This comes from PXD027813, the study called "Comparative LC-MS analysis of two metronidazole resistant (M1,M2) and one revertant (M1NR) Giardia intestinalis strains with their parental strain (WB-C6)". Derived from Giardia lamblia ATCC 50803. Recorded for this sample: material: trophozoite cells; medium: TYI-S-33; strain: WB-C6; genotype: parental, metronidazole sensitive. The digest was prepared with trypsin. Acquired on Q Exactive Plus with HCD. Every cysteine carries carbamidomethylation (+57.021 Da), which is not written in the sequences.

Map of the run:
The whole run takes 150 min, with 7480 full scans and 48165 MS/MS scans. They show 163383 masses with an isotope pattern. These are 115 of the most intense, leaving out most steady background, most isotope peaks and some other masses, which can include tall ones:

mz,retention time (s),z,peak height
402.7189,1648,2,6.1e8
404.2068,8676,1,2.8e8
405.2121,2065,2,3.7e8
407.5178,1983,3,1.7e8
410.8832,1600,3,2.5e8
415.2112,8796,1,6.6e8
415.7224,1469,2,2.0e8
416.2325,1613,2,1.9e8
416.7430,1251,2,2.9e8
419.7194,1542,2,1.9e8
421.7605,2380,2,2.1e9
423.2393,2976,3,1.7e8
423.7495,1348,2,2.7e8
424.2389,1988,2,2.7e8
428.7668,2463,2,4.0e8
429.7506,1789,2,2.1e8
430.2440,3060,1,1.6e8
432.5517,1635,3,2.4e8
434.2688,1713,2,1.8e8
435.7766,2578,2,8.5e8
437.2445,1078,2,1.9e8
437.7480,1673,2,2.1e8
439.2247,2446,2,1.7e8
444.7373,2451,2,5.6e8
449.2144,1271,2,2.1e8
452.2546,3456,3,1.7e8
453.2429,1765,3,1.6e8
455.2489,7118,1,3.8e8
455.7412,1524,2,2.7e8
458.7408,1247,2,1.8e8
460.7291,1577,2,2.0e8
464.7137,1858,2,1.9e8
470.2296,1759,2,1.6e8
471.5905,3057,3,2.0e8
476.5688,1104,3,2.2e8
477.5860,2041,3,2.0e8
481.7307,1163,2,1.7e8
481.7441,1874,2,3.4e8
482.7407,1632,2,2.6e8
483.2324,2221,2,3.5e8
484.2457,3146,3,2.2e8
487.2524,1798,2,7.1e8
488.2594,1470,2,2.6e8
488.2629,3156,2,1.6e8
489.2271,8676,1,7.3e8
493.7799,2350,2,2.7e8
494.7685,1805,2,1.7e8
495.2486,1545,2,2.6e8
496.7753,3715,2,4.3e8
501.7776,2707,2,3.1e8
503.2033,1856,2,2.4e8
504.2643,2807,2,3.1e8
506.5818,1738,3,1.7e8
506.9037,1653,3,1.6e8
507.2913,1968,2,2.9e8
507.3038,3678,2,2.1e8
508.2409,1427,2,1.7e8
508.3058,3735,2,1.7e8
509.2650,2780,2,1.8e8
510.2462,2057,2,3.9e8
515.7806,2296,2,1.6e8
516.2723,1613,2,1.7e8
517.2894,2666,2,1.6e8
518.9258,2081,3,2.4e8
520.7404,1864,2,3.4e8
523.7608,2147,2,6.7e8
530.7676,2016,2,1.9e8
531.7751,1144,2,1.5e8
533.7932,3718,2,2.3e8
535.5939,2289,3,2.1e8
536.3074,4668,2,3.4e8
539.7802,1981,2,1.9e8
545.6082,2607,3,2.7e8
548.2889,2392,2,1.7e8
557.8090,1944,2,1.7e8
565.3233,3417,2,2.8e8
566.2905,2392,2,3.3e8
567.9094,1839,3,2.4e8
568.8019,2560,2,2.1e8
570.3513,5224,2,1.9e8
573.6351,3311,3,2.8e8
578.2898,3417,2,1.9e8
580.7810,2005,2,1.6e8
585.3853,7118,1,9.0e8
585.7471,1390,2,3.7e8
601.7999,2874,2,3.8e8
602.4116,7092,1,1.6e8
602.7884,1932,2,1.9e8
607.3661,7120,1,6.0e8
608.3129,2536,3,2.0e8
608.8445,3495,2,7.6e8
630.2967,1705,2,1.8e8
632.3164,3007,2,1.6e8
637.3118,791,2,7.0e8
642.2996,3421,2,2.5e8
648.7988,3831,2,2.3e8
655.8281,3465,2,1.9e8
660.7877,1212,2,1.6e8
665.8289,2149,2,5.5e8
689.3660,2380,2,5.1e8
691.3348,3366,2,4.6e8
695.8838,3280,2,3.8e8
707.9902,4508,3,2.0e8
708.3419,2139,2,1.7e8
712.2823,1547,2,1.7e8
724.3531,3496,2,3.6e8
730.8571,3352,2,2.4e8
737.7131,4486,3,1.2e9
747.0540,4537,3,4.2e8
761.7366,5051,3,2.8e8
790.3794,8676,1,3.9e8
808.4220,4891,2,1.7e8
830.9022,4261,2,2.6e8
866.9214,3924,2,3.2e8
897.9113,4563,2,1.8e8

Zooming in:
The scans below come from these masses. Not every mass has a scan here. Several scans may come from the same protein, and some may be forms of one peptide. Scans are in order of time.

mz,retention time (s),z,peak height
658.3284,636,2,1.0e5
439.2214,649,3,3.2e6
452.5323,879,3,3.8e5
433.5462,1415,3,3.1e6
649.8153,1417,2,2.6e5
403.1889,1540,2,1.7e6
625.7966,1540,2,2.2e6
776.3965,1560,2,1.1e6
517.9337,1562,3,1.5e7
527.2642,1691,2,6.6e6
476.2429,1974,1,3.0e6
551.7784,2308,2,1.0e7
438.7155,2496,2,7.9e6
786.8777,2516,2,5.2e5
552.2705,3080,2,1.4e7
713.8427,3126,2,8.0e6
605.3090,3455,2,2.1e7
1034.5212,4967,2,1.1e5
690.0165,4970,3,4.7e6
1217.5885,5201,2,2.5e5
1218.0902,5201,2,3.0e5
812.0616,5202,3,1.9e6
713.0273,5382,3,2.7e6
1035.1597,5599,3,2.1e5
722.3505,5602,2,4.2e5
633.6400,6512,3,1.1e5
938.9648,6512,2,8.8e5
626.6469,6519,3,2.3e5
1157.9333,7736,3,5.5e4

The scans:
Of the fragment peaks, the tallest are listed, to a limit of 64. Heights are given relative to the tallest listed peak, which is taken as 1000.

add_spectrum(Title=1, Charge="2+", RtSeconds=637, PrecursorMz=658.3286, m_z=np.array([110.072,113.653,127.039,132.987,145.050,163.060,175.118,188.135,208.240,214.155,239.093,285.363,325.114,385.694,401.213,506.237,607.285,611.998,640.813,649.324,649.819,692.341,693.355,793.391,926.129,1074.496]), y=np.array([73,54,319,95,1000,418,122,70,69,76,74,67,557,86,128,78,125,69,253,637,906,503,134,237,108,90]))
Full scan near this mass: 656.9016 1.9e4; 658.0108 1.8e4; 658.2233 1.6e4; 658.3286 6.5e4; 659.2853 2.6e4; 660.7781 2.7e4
Explained peaks:
y1 +R	175.118
y3 +PE	401.213
y6 +PGH	692.341
y7 +T	793.391
y10 +GSH	1074.496
b5-NH3	506.237
b6-NH3	607.285
a2	214.155
parent-H2O(2+)	649.324
parent-NH3(2+)	649.819
Imm-H	110.072
Match: QLGSHTPGHPER 90%

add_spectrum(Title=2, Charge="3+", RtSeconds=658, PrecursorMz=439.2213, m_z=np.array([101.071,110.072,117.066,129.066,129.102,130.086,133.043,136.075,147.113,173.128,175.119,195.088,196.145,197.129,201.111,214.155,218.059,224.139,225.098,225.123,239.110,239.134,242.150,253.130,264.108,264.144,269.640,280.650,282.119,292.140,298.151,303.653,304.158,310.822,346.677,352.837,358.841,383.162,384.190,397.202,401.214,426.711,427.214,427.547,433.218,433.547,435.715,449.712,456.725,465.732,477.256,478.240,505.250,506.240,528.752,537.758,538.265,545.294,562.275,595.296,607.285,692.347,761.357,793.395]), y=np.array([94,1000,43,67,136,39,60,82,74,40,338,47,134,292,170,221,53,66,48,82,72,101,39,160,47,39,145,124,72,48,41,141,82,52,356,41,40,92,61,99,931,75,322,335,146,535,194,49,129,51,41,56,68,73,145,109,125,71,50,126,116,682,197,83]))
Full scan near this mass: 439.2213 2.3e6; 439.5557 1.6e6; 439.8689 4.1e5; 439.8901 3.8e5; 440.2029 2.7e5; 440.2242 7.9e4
Same neutral mass as scan 1, at another charge and at about the same time. Shared peaks include that scan's y1, y3, y6 and y7.
Explained peaks:
y1 +R	175.119
y2 +E	304.158
y3 +P	401.214
y3(2+)	201.111
y4(2+) +H	269.640
y5 +G	595.296
y5(2+)	298.151
y6 +P	692.347
y6(2+)	346.677
y7 +T	793.395
y7(2+)	397.202
y8(2+) +H	465.732
y10(2+) +GS	537.758
y10(3+)	358.841
b2 +QL	242.150
y3-NH3	384.190
y8-H2O(2+)	456.725
y10-H2O(2+)	528.752
b2-H2O	224.139
b2-NH3	225.123
b5-H2O	505.250
b5-NH3	506.240
b5-H2O(2+)	253.130
b6-NH3	607.285
b6-H2O(2+)	303.653
b8-NH3	761.357
b9-NH3(2+)	449.712
a1	101.071
a2	214.155
parent-H2O(3+)	433.218
parent-NH3(3+)	433.547
GH internal	195.088
SH internal	225.098
GSH-H2O internal	264.108
GSH internal	282.119
PGH internal	292.140
Imm-H	110.072
Match: QLGSHTPGHPER 99%

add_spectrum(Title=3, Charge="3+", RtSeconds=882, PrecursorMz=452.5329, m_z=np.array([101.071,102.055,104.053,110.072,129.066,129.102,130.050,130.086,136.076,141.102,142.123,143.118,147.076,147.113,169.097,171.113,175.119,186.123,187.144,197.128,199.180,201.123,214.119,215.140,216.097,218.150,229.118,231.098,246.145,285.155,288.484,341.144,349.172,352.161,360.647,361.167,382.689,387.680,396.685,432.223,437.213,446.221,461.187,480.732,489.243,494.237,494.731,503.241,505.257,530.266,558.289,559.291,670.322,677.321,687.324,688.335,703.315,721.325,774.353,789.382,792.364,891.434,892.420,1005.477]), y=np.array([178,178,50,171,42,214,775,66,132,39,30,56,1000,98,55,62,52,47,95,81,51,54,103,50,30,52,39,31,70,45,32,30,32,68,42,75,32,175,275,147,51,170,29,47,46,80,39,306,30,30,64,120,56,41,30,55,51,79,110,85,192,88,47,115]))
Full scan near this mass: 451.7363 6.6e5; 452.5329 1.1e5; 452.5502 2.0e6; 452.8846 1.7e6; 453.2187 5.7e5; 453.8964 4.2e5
Explained peaks:
y1 +K	147.113
y3 +SD	349.172
y5 +GV	505.257
y7(2+) +QM	382.689
b4	461.187
b4(2+)	231.098
b6(2+) +MQ	360.647
y1-H2O	129.102
y1-NH3	130.086
Imm-Q	101.071
Imm-M	104.053
Imm-H	110.072
Match: HADHMQMGVSDK 70%

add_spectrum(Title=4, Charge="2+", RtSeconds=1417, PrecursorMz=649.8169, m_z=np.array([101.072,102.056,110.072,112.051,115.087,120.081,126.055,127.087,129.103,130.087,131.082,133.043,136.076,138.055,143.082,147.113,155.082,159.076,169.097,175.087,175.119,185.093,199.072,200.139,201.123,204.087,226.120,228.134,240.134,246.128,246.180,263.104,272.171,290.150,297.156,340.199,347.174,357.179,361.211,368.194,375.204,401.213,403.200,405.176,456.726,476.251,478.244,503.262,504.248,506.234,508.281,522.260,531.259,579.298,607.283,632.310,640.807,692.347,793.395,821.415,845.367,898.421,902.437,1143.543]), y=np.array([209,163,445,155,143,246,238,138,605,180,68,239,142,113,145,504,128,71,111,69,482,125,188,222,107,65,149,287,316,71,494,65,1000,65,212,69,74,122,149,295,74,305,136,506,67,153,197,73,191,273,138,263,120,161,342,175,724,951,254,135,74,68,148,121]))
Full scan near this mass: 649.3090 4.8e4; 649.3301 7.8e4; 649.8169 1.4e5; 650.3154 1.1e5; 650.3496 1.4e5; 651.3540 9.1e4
Compared with scan 2, the neutral mass is about 17.02 Da lighter. Recurring here: that scan's y1, y3, y6 and y7.
Explained peaks:
y1 +R	175.119
y3 +PE	401.213
y6 +PGH	692.347
y7 +T	793.395
b5	506.234
b6 +T	607.283
b9 +PGH	898.421
y8-H2O(2+)	456.726
a5	478.244
parent-H2O(2+)	640.807
Imm-Q	101.072
Imm-E	102.056
Imm-H	110.072
Match: [-17.0265]-QLGSHTPGHPER 90%

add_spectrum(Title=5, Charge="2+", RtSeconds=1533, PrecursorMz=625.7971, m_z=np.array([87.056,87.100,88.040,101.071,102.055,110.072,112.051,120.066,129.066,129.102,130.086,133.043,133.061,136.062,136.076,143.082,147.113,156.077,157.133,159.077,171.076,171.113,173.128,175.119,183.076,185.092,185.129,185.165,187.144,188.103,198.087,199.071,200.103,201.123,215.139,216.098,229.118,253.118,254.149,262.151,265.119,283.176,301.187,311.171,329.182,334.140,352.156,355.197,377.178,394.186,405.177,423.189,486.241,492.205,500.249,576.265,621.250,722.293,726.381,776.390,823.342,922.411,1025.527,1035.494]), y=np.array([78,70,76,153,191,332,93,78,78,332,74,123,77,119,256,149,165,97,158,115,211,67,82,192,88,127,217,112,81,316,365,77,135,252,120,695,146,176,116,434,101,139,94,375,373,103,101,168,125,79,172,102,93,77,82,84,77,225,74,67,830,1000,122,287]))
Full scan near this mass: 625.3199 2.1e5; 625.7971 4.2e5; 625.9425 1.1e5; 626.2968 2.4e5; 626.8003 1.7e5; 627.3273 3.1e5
Explained peaks:
y1 +R	175.119
y2 +S	262.151
y3 +D	377.178
y4 +D	492.205
y5 +E	621.250
y6 +T	722.293
y7 +T	823.342
y8 +V	922.411
y9 +I	1035.494
b2 +NT	216.098
b3 +I	329.182
b2-H2O	198.087
b2-NH3	199.071
b3-H2O	311.171
a1	87.056
a2	188.103
a3	301.187
VT-CO internal	173.128
TI-CO internal	187.144
VT internal	201.123
TI internal	215.139
Imm-D	88.040
Imm-E	102.055
Match: NTIVTTEDDSR 99%

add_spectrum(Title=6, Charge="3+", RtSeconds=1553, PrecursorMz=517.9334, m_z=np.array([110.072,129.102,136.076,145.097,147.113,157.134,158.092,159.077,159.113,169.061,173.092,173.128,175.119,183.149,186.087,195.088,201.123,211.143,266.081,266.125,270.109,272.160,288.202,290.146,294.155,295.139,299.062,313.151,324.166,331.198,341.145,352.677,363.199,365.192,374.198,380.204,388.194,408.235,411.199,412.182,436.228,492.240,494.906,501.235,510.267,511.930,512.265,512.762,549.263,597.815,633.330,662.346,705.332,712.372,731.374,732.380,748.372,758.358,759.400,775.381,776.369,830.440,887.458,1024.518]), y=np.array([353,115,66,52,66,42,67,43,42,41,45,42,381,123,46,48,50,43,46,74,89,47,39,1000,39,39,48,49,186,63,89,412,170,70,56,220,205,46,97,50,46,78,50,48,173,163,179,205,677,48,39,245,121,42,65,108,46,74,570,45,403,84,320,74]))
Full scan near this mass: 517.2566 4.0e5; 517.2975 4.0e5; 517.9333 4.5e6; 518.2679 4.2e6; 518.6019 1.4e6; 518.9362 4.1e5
Explained peaks:
y1 +R	175.119
y3 +ST	363.199
y4 +E	492.240
y5 +G	549.263
y6 +L	662.346
y7 +P	759.400
y7(2+)	380.204
y8 +A	830.440
y9 +G	887.458
y10 +H	1024.518
y10(2+)	512.762
y12(2+) +AV	597.815
y13(2+) +A	633.330
y15(2+) +GT	712.372
b2 +QG	186.087
b2-NH3	169.061
b3-NH3	270.109
b4-NH3	341.145
b5-H2O	411.199
b5-NH3	412.182
b6-H2O	510.267
b7-H2O(2+)	324.166
b8-NH3	705.332
b8-H2O(2+)	352.677
b9-H2O	775.381
b9-NH3	776.369
b9-H2O(2+)	388.194
a2	158.092
parent-H2O(3+)	511.930
TA-CO internal	145.097
GT internal	159.077
TA internal	173.092
PL-CO internal	183.149
HG internal	195.088
PL internal	211.143
HGA internal	266.125
VHG internal	294.155
AVHG internal	365.192
Imm-H	110.072
parent-H2O(3+) M+1	512.265
Match: QGTAAVHGAPLGESTR 99%

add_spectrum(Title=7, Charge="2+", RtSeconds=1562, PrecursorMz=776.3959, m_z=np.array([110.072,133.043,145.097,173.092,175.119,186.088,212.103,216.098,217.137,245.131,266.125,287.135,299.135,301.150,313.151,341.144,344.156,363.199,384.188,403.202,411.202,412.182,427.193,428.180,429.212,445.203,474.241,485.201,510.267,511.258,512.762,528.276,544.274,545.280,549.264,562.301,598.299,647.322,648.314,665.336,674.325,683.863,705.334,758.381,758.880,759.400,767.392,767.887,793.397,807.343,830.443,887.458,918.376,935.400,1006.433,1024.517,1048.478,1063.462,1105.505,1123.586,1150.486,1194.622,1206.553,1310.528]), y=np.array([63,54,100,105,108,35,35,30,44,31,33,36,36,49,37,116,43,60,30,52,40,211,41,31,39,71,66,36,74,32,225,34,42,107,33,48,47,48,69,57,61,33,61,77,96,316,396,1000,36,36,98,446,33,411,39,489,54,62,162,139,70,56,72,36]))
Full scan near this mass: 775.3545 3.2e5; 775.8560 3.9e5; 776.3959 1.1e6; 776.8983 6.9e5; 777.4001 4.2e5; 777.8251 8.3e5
Same neutral mass as scan 6, in a different charge state and at about the same time. Recurring here: that scan's y1, y3, y5, y7, y8, y9, y10 and y10(2+).
Explained peaks:
y1 +R	175.119
y3 +ST	363.199
y5 +GE	549.264
y7 +PL	759.400
y8 +A	830.443
y9 +G	887.458
y10 +H	1024.517
y10(2+)	512.762
y11 +V	1123.586
y11(2+)	562.301
y12 +A	1194.622
y14(2+) +TA	683.863
b2 +QG	186.088
b3 +T	287.135
b5 +AA	429.212
b6 +V	528.276
b7 +H	665.336
b9 +GA	793.397
b4-NH3	341.144
b5-H2O	411.202
b5-NH3	412.182
b6-H2O	510.267
b7-H2O	647.322
b7-NH3	648.314
b8-NH3	705.334
parent-H2O(2+)	767.392
parent-NH3(2+)	767.887
TA-CO internal	145.097
TA internal	173.092
HGA internal	266.125
GTAA internal	301.150
Imm-H	110.072
Match: QGTAAVHGAPLGESTR 99%

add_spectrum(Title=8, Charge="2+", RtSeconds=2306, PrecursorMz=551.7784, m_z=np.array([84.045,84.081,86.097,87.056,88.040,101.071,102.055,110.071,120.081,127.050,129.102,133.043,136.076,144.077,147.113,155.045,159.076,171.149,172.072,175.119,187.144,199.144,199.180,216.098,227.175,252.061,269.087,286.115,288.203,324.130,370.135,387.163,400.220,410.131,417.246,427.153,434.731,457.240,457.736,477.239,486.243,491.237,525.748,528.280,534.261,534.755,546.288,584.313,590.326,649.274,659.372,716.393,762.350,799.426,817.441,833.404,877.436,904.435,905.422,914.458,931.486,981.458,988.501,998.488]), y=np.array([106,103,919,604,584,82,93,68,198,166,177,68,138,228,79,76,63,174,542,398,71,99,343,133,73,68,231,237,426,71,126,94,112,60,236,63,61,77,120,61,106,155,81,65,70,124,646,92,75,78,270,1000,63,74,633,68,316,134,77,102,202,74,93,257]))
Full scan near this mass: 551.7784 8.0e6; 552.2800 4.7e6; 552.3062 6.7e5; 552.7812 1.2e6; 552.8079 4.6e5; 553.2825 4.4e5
Explained peaks:
y1 +R	175.119
y2 +L	288.203
y3 +E	417.246
y4 +E	546.288
y5 +L	659.372
y6 +G	716.393
y7 +T	817.441
y8 +N	931.486
y9 +G	988.501
b2 +NG	172.072
b3 +N	286.115
b4 +T	387.163
y3-NH3	400.220
y4-H2O	528.280
y7-H2O	799.426
y8-NH3	914.458
y8-H2O(2+)	457.240
y8-NH3(2+)	457.736
y9-NH3(2+)	486.243
b2-NH3	155.045
b3-NH3	269.087
b4-NH3	370.135
b5-NH3	427.153
a1	87.056
a2	144.077
TG internal	159.076
NT internal	216.098
Imm-E-H2O	84.045
Imm-L/I	86.097
Imm-E	102.055
Match: NGNTGLEELR 99%

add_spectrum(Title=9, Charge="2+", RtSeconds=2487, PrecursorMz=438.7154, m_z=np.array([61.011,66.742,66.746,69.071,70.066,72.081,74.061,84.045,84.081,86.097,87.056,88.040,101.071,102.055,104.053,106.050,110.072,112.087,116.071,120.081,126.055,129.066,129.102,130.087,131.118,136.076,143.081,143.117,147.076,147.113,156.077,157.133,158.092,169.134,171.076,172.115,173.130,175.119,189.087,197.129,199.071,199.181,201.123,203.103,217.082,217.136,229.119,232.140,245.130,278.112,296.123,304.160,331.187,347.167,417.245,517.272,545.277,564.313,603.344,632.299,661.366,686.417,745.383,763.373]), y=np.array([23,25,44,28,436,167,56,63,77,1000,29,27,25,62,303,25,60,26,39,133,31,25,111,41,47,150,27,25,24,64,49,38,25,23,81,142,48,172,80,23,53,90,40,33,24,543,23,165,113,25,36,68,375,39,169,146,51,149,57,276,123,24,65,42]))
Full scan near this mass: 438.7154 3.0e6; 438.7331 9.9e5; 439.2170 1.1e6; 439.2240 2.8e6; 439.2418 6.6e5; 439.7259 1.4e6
Explained peaks:
y1 +R	175.119
y2 +G	232.140
y3 +D	347.167
y5 +GI	517.272
y6 +D	632.299
y7 +L	745.383
b2 +ML	245.130
y1-NH3	158.092
a2	217.136
LD-CO internal	201.123
LD internal	229.119
Imm-L/I	86.097
Imm-D	88.040
Imm-M	104.053
Imm-R-NH3	112.087
Match: MLDGIDGR 99%

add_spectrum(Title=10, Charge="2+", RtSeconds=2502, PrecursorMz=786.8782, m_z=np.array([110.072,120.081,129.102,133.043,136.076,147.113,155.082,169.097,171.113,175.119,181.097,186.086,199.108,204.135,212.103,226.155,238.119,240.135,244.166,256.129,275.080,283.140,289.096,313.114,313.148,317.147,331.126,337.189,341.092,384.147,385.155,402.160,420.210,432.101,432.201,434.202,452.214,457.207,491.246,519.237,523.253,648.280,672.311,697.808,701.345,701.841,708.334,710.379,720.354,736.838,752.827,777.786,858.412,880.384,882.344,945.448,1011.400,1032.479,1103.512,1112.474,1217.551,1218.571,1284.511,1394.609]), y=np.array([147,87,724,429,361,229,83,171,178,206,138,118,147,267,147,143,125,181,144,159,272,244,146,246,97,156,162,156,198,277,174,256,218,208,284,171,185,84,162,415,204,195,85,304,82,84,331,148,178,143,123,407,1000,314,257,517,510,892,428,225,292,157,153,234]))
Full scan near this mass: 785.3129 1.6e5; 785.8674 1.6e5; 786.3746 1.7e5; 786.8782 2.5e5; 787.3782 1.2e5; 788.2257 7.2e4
Explained peaks:
y1 +R	175.119
y3 +PC	432.201
y4 +S	519.237
y5 +E	648.280
y7 +PI	858.412
y8 +S	945.448
y9 +S	1032.479
y10 +A	1103.512
y11 +N	1217.551
y13(2+) +PT	708.334
y14(2+) +G	736.838
b4-H2O	337.189
b5-NH3	452.214
b6-NH3	523.253
a2	129.102
a3	226.155
GPT-H2O internal	238.119
GPT internal	256.129
PTN internal	313.148
Imm-C(cam)	133.043
Match: VGPTNASSPIESPCR selected as M+1 99%

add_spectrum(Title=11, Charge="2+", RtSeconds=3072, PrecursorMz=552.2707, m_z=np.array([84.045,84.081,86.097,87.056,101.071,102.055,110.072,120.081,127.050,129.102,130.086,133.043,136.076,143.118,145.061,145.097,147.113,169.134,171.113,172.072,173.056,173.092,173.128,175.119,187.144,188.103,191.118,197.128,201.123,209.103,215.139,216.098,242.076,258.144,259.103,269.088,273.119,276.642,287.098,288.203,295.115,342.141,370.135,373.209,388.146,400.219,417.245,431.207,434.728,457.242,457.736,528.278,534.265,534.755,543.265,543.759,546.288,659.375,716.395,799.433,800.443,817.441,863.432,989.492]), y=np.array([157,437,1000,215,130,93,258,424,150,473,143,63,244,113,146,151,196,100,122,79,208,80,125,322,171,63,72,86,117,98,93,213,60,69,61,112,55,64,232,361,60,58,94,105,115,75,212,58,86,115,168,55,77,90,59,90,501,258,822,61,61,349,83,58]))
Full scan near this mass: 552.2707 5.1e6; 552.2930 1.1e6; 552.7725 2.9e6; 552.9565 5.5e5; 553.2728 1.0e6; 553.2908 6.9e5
Against scan 8, the neutral mass is about 0.98 Da heavier. Recurring here: that scan's y1, y2, y3, y4, y5, y6 and y7. Shifted by that mass: scan 8's b2 to 173.056, b3 to 287.098, b4 to 388.146.
Explained peaks:
y1 +R	175.119
y2 +L	288.203
y3 +E	417.245
y4 +E	546.288
y5 +L	659.375
y6 +G	716.395
y7 +T	817.441
b2 +N[+0.9840]G	173.056
b3 +N	287.098
b4 +T	388.146
y3-NH3	400.219
y4-H2O	528.278
y7-H2O	799.433
y8-H2O(2+)	457.242
y8-NH3(2+)	457.736
b3-H2O	269.088
b4-H2O	370.135
a2	145.061
a3	259.103
parent-H2O(2+)	543.265
parent-NH3(2+)	543.759
GL-CO internal	143.118
GL internal	171.113
GN internal	172.072
NT-CO internal	188.103
NT internal	216.098
GNT internal	273.119
Imm-E-H2O	84.045
Imm-L/I	86.097
Imm-N	87.056
Imm-E	102.055
y7-H2O M+1	800.443
Match: N[+0.9840]GNTGLEELR 90%; NGN[+0.9840]TGLEELR 5%
The peaks do not settle the modification site.

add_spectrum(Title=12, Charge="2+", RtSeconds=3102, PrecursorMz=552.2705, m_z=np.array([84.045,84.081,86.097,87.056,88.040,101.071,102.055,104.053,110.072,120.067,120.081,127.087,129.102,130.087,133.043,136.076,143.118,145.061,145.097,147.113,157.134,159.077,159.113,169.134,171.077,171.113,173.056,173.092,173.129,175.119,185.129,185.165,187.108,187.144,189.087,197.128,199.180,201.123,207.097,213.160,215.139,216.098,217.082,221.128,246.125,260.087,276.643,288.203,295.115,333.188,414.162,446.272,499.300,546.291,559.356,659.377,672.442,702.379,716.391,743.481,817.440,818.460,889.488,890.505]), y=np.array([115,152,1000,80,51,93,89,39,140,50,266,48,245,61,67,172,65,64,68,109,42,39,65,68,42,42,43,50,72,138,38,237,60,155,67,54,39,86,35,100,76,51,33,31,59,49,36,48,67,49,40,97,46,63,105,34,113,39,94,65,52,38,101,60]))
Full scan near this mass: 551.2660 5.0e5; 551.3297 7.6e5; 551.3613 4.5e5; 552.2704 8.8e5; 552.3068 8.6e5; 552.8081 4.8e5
Same precursor as scan 11. Recurring here: scan 11's b2, y1, y2, y4, y5, y6 and y7.
Explained peaks:
y1 +R	175.119
y2 +L	288.203
y4 +EE	546.291
y5 +L	659.377
y6 +G	716.391
y7 +T	817.440
b2 +N[+0.9840]G	173.056
a1	88.040
a2	145.061
Imm-E-H2O	84.045
Imm-L/I	86.097
Imm-N	87.056
Imm-E	102.055
Match: N[+0.9840]GNTGLEELR 90%

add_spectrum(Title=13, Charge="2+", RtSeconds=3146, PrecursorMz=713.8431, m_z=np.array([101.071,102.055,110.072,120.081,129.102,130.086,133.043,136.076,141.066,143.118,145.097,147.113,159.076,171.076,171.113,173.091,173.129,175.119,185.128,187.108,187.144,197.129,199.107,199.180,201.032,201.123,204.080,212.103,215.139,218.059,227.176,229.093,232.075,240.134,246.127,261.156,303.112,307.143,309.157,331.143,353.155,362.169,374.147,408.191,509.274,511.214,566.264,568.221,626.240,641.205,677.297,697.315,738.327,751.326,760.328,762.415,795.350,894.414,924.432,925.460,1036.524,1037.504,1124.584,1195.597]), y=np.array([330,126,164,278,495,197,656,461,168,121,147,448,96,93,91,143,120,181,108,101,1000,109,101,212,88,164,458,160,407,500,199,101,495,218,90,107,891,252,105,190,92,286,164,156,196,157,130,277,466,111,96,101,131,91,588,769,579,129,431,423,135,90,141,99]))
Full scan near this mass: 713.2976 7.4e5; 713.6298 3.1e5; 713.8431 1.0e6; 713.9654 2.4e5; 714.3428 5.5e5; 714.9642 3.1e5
Explained peaks:
y1 +K	147.113
y2 +N	261.156
y4 +FT	509.274
y7 +PGV	762.415
y8 +Y	925.460
y10 +AQ	1124.584
y11 +A	1195.597
b2 +CA	232.075
b3 +A	303.112
b4 +A	374.147
y1-H2O	129.102
y1-NH3	130.086
y9-NH3	1036.524
a1	133.043
a2	204.080
Imm-Q	101.071
Imm-F	120.081
Imm-Y	136.076
Match: CAAAQYPGVFTNK 99%

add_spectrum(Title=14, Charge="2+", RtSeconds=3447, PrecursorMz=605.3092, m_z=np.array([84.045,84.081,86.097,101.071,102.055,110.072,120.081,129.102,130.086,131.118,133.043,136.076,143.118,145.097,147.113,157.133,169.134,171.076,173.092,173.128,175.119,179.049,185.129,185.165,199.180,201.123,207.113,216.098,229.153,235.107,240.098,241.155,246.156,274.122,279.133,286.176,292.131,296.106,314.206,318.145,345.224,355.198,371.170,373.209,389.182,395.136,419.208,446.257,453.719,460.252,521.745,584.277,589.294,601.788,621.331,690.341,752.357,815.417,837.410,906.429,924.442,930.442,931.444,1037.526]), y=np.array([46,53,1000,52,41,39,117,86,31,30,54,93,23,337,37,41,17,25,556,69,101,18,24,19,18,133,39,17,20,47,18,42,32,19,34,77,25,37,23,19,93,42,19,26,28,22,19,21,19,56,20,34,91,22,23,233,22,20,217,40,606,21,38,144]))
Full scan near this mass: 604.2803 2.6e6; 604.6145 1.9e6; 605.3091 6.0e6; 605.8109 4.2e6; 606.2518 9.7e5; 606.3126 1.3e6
Explained peaks:
y1 +R	175.119
y2 +A	246.156
y3 +V	345.224
y4 +D	460.252
y5 +E	589.294
y6 +T	690.341
y7 +F	837.410
y7(2+)	419.208
y8 +S	924.442
y9 +I	1037.526
b2 +TA	173.092
b3 +I	286.176
b4 +S	373.209
y8-H2O	906.429
y8-H2O(2+)	453.719
b4-H2O	355.198
a2	145.097
AI-CO internal	157.133
IS-CO internal	173.128
AI internal	185.129
IS internal	201.123
SF-CO internal	207.113
SF internal	235.107
Imm-E-H2O	84.045
Imm-L/I	86.097
Imm-E	102.055
Imm-F	120.081
Match: TAISFTEDVAR 99%

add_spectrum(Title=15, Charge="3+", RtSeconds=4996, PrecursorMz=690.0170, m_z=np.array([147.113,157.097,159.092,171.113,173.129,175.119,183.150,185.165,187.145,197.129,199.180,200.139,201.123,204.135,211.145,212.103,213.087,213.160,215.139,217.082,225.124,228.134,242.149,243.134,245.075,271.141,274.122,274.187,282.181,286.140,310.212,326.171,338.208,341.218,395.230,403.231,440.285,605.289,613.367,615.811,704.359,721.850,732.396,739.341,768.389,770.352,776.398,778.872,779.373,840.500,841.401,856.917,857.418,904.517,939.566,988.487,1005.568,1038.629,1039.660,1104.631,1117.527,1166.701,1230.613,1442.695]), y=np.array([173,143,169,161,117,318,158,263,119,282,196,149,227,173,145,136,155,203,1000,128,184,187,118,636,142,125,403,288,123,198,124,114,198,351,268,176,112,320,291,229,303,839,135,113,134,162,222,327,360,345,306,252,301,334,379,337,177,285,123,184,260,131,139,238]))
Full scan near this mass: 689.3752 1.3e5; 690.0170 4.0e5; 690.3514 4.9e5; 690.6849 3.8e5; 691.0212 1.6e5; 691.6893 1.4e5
Explained peaks:
y1 +R	175.119
y2 +V	274.187
y3 +E	403.231
y5 +SD	605.289
y6 +V	704.359
y8 +FH	988.487
y9 +E	1117.527
y10 +L	1230.613
y10(2+)	615.811
y12 +PD	1442.695
y12(2+)	721.850
y13(2+) +N	778.872
y15(2+) +GV	856.917
b2 +EL	243.134
y13-NH3(2+)	770.352
b2-H2O	225.124
b3-H2O	338.208
b4-H2O	395.230
a2	215.139
GV internal	157.097
IG internal	171.113
NP internal	212.103
PD internal	213.087
DE-CO internal	217.082
DE internal	245.075
GVN internal	271.141
PDL internal	326.171
PDLEFH internal	739.341
y13(2+) M+1	779.373
y15(2+) M+1	857.418
Match: ELIGVNPDLEFHVSDEVR 99%

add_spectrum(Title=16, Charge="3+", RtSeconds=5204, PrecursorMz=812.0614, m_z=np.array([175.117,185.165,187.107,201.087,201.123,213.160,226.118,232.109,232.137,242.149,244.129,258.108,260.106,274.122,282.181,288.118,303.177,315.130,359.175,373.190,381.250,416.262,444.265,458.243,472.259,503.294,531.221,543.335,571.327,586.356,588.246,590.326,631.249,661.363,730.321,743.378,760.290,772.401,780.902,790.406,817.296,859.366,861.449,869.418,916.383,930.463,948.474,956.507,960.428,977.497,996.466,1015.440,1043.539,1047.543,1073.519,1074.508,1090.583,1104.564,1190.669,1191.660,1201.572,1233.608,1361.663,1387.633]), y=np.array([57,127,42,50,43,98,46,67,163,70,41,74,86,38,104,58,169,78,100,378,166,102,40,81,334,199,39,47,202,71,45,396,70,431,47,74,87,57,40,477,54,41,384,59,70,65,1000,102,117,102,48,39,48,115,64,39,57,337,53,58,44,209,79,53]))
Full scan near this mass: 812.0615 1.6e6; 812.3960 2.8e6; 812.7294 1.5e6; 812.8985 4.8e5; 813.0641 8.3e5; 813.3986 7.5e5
Explained peaks:
y1 +R	175.117
y2 +G	232.137
y3 +A	303.177
y4 +L	416.262
y5 +S	503.294
y6 +S	590.326
y7 +A	661.363
y8 +E	790.406
y9 +A	861.449
y10 +S	948.474
y11 +V	1047.543
y12 +G	1104.564
y13 +E	1233.608
y14 +Q	1361.663
b2 +VI	213.160
b3 +C	373.190
b4 +V	472.259
b5 +V	571.327
b7 +GD	743.378
b9 +GC	960.428
b10 +L	1073.519
b11 +Q	1201.572
b13 +EG	1387.633
y8-H2O	772.401
y10-H2O	930.463
a2	185.165
a4	444.265
a5	543.335
VS internal	187.107
AE internal	201.087
SL internal	201.123
GVS-H2O internal	226.118
LQ internal	242.149
GVS internal	244.129
QE internal	258.108
CV internal	260.106
IC internal	274.122
SAE internal	288.118
QEG internal	315.130
CVV internal	359.175
CLQE internal	531.221
Match: VICVVGDGCLQEGVSAEASSLAGR 99%

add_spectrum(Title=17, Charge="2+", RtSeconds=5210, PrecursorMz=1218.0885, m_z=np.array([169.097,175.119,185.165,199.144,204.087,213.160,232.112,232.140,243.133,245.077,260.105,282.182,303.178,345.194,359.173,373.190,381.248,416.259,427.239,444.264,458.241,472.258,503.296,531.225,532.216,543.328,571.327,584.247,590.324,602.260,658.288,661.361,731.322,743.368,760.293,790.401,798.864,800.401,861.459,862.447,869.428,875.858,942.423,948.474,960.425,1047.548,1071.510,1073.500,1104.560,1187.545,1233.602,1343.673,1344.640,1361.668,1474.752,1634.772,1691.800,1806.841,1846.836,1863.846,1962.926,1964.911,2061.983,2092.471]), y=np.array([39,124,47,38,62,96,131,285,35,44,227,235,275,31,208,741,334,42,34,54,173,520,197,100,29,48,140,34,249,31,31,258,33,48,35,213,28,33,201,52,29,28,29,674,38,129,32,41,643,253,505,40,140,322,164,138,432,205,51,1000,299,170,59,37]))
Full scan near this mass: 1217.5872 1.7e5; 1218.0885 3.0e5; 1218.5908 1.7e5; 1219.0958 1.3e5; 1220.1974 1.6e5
Explained peaks:
y1 +R	175.119
y2 +G	232.140
y3 +A	303.178
y4 +L	416.259
y5 +S	503.296
y6 +S	590.324
y7 +A	661.361
y8 +E	790.401
y10 +SA	948.474
y11 +V	1047.548
y12 +G	1104.560
y13 +E	1233.602
y14 +Q	1361.668
y15 +L	1474.752
y16 +C	1634.772
y17 +G	1691.800
y18 +D	1806.841
y19 +G	1863.846
y20 +V	1962.926
y21 +V	2061.983
b2 +VI	213.160
b3 +C	373.190
b4 +V	472.258
b5 +V	571.327
b7 +GD	743.368
b8 +G	800.401
b9 +C	960.425
b10 +L	1073.500
y14-H2O	1343.673
y14-NH3	1344.640
y19-NH3	1846.836
b9-H2O	942.423
a2	185.165
a3	345.194
a4	444.264
a5	543.328
VV internal	199.144
CV-CO internal	232.112
CV internal	260.105
CVV internal	359.173
CLQE internal	531.225
Match: VICVVGDGCLQEGVSAEASSLAGR selected as M+1 99%

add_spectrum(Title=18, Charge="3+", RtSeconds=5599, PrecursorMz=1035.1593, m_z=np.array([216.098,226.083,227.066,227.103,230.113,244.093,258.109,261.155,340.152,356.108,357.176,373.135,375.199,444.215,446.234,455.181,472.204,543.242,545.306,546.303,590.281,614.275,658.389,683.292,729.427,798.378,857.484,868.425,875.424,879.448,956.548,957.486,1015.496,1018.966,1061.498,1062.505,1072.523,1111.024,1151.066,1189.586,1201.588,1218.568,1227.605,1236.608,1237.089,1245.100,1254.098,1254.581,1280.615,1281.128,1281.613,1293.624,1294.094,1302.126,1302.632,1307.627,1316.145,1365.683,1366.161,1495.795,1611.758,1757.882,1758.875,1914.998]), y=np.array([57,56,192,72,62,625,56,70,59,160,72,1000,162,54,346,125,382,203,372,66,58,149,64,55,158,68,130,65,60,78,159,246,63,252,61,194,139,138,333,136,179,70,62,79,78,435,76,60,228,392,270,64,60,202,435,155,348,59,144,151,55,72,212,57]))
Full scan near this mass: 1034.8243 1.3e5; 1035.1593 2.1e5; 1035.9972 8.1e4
Explained peaks:
y2 +NK	261.155
y3 +N	375.199
y4 +A	446.234
y5 +V	545.306
y6 +I	658.389
y7 +A	729.427
y8 +Q	857.484
y9 +V	956.548
y14	1495.795
y16 +FD	1757.882
y16(2+)	879.448
y18(2+) +GV	957.486
y22(2+)	1151.066
y23(2+) +T	1201.588
y24(2+) +S	1245.100
y25(2+) +A	1280.615
y26(2+) +A	1316.145
y27(2+) +V	1365.683
b2 +DQ	244.093
b3 +E	373.135
b4 +V	472.204
b5 +A	543.242
b6 +A	614.275
y24-NH3(2+)	1236.608
y26-NH3(2+)	1307.627
b2-H2O	226.083
b2-NH3	227.066
b3-NH3	356.108
b4-NH3	455.181
b7-H2O	683.292
a2	216.098
AAS internal	230.113
QE internal	258.109
QEV internal	357.176
y16 M+1	1758.875
Match: DQEVAASTGTNDGVFDSSEHVVQAIVANNK selected as M+1 99%

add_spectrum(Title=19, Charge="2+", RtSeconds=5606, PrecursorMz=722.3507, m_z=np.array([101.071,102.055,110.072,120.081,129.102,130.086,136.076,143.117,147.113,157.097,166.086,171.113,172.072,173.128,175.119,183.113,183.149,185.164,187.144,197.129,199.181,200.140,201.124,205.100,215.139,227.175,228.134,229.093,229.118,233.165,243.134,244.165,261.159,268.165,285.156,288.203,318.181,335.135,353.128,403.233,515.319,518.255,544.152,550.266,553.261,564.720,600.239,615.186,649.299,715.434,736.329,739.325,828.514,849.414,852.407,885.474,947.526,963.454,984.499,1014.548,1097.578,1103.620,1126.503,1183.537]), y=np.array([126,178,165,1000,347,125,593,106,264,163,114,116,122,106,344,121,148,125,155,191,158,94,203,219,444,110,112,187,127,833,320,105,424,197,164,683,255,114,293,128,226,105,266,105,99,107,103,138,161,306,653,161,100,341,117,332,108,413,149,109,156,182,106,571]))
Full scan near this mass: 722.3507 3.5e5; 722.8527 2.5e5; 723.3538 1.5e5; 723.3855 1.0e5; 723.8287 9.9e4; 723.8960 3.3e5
Explained peaks:
y1 +R	175.119
y2 +L	288.203
y3 +D	403.233
y4 +D	518.255
y5 +M	649.299
y6 +S	736.329
y7 +L	849.414
y8 +N	963.454
y9 +Y	1126.503
y10 +G	1183.537
b2 +LF	261.159
b3 +G	318.181
a2	233.165
LS-CO internal	173.128
LS-H2O internal	183.113
NL-CO internal	200.140
LS internal	201.124
NL internal	228.134
DL internal	229.118
GYN internal	335.135
Imm-F	120.081
Imm-Y	136.076
Match: LFGYNLSMDDLR 99%

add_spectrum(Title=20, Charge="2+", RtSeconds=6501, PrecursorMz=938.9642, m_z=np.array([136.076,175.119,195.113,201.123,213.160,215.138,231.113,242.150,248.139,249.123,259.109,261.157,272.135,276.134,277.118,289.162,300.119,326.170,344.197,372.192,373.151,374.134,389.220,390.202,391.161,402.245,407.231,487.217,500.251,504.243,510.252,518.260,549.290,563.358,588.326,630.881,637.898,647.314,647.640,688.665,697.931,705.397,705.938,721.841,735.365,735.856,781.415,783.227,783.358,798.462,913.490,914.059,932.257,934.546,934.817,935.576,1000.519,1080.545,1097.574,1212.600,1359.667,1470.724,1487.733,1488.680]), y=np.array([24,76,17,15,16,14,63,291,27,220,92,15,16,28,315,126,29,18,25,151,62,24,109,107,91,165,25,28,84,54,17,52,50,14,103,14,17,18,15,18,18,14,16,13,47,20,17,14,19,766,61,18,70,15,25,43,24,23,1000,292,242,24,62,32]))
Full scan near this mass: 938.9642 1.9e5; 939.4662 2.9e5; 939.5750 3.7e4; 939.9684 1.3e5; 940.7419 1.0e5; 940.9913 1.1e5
Explained peaks:
y1 +R	175.119
y2 +N	289.162
y3 +I	402.245
y4 +W	588.326
y6 +PL	798.462
y7 +D	913.490
y8 +S	1000.519
y9 +P	1097.574
y9(2+)	549.290
y10 +D	1212.600
y11 +F	1359.667
y12 +Q	1487.733
b2 +EF	277.118
b3 +L	390.202
b4 +Q	518.260
y2-NH3	272.135
y9-NH3	1080.545
y12-H2O(2+)	735.365
y12-NH3(2+)	735.856
b2-H2O	259.109
b3-H2O	372.192
b4-H2O	500.251
b5-H2O	647.314
a2	249.123
LQ internal	242.150
QF-CO internal	248.139
FL internal	261.157
QF internal	276.134
DPS internal	300.119
DPL internal	326.170
FLQ internal	389.220
QFD internal	391.161
LQFD internal	504.243
PSDPL internal	510.252
Match: EFLQFDPSDPLWINR 99%

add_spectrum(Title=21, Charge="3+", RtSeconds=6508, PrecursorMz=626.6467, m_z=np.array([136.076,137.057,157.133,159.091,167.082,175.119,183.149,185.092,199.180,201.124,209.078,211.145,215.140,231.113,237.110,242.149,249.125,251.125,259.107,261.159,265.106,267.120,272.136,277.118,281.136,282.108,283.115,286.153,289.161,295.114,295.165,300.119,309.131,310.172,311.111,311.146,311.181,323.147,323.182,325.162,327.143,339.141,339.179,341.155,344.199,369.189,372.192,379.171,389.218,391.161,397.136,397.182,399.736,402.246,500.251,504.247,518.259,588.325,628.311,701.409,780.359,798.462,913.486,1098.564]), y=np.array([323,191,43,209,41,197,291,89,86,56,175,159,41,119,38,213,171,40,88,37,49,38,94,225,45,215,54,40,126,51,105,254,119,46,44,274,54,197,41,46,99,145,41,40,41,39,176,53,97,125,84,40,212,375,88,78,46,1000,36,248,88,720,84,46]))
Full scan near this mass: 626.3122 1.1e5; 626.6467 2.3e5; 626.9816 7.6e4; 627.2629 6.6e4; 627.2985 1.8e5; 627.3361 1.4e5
Explained peaks:
y1 +R	175.119
y2 +N	289.161
y3 +I	402.246
y4 +W	588.325
y5 +L	701.409
y6 +P	798.462
y6(2+)	399.736
y7 +D	913.486
b2 +EF	277.118
b4 +LQ	518.259
b6 +FD	780.359
y2-NH3	272.136
y4-NH3(2+)	286.153
b2-H2O	259.107
b3-H2O	372.192
b4-H2O	500.251
a2	249.125
PS-H2O internal	167.082
PL-CO internal	183.149
PS internal	185.092
PL internal	211.145
LQ internal	242.149
FL internal	261.159
DPS-H2O internal	282.108
DPS internal	300.119
FLQ internal	389.218
QFD internal	391.161
LQFD internal	504.247
Imm-W	159.091
Match: EFLQFDPSDPLWINR selected as M+1 99%

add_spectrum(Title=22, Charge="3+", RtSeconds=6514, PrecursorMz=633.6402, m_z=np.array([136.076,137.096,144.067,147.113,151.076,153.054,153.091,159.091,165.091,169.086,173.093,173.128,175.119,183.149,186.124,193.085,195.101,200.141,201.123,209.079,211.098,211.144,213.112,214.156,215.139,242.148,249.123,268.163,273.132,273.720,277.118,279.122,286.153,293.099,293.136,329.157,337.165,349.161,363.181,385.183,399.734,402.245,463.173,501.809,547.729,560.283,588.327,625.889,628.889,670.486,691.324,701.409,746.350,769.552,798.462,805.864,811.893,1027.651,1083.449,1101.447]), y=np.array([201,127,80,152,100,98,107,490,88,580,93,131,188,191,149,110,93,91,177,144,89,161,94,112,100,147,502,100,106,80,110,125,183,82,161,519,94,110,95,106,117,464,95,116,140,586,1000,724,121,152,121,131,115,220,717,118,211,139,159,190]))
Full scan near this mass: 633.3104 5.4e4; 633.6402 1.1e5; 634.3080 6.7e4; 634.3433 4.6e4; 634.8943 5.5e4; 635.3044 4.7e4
Relative to scan 20, this peptide measures about 21.98 Da heavier. The peaks in common include scan 20's b2, y1, y3, y4 and y6. Shifted by that mass, divided by the ion's charge: that scan's y9(2+) to 560.283.
Explained peaks:
y1 +R	175.119
y3 +IN	402.245
y4 +W	588.327
y5 +L	701.409
y6 +P	798.462
y6(2+)	399.734
y9(2+) +PSD[+21.9819]	560.283
y11(2+) +FD	691.324
y13(2+) +LQ	811.893
b2 +EF	277.118
b9	1101.447
y4-NH3(2+)	286.153
y12-H2O(2+)	746.350
b9-H2O	1083.449
a2	249.123
PL-CO internal	183.149
PL internal	211.144
LQ-CO internal	214.156
LQ internal	242.148
Imm-W	159.091
Match: EFLQFDPSDPLWINR, carrying a sodium ion in place of a proton (+21.982 Da) at an undetermined site 90%

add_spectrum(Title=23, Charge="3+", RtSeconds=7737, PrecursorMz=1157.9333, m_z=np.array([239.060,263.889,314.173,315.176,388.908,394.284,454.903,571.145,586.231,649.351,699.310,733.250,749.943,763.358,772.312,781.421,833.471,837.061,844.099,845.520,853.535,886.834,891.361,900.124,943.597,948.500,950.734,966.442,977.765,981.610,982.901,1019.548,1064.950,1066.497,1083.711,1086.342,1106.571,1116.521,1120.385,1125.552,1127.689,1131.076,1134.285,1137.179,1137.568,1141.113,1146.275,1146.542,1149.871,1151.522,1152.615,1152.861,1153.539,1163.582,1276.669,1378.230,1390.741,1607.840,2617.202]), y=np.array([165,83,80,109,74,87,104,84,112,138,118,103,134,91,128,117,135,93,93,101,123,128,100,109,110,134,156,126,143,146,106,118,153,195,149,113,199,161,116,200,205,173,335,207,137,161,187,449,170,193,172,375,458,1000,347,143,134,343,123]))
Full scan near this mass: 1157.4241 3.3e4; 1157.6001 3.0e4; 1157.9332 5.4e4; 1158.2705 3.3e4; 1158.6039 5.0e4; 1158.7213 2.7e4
Explained peaks:
y6	649.351
y8 +LA	833.471
y9 +D	948.500
y10 +A	1019.548
y11 +S	1106.571
y12 +G	1163.582
y13 +I	1276.669
y16 +SML	1607.840
y27(2+)	1378.230
b5-NH3	586.231
b6-NH3	699.310
b10-H2O	1152.615
Match: QMSQQILDLLATHVLGDSMLIGSADLASSNLTK selected as M+1 90%

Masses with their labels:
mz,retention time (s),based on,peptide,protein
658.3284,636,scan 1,QLGSHTPGHPER,Transketolase (A8BVD3)
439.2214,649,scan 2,QLGSHTPGHPER,Transketolase (A8BVD3)
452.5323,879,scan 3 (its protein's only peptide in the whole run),HADHMQMGVSDK (uncertain),"Uncharacterized protein (A8B513), if the peptide is right (rests on one peptide)"
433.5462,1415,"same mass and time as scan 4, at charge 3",[-17.0265]-QLGSHTPGHPER,Transketolase (A8BVD3)
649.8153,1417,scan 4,[-17.0265]-QLGSHTPGHPER,Transketolase (A8BVD3)
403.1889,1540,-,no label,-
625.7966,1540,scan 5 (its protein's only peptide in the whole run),NTIVTTEDDSR,Uncharacterized protein (A8BGZ7) (rests on one peptide)
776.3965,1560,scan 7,QGTAAVHGAPLGESTR,Transketolase (A8BVD3)
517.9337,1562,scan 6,QGTAAVHGAPLGESTR,Transketolase (A8BVD3)
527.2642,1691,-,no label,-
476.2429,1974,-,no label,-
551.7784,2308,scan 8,NGNTGLEELR,Transketolase (A8BVD3)
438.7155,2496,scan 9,MLDGIDGR,Transketolase (A8BVD3)
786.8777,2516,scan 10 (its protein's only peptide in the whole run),VGPTNASSPIESPCR selected as M+1,Uncharacterized protein (A8BGZ7) (rests on one peptide)
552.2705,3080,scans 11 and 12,N[+0.9840]GNTGLEELR (site uncertain),Transketolase (A8BVD3)
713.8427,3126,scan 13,CAAAQYPGVFTNK,Transketolase (A8BVD3)
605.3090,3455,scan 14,TAISFTEDVAR,Transketolase (A8BVD3)
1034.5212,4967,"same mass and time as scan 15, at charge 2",ELIGVNPDLEFHVSDEVR,Transketolase (A8BVD3)
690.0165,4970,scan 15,ELIGVNPDLEFHVSDEVR,Transketolase (A8BVD3)
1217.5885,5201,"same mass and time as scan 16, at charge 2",VICVVGDGCLQEGVSAEASSLAGR,Transketolase (A8BVD3)
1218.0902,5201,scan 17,VICVVGDGCLQEGVSAEASSLAGR selected as M+1,Transketolase (A8BVD3)
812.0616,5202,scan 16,VICVVGDGCLQEGVSAEASSLAGR,Transketolase (A8BVD3)
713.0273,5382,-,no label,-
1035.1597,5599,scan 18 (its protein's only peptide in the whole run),DQEVAASTGTNDGVFDSSEHVVQAIVANNK selected as M+1,Uncharacterized protein (A8B513) (rests on one peptide)
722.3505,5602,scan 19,LFGYNLSMDDLR,Transketolase (A8BVD3)
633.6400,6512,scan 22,"EFLQFDPSDPLWINR plus a sodium ion in place of a proton (+21.982 Da), site not determined",Transketolase (A8BVD3)
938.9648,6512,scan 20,EFLQFDPSDPLWINR,Transketolase (A8BVD3)
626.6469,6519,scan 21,EFLQFDPSDPLWINR selected as M+1,Transketolase (A8BVD3)
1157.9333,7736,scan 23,QMSQQILDLLATHVLGDSMLIGSADLASSNLTK selected as M+1,Transketolase (A8BVD3)

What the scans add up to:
- Scans 1, 2, 4, 6, 7, 8, 9, 11, 12, 13, 14, 15, 16, 17, 19, 20, 21, 22 and 23: 11 peptides of Transketolase (GL50803_009704, A8BVD3). These scans cover residues 1-8, 45-59, 79-90, 94-105, 134-170, 191-201, 215-224, 254-269, 273-290 and 362-394 of its 719 residues.
- Scans 5 and 10: 2 peptides of Uncharacterized protein (GL50803_0024453, A8BGZ7). These scans cover residues 90-104 and 249-259 of its 272 residues.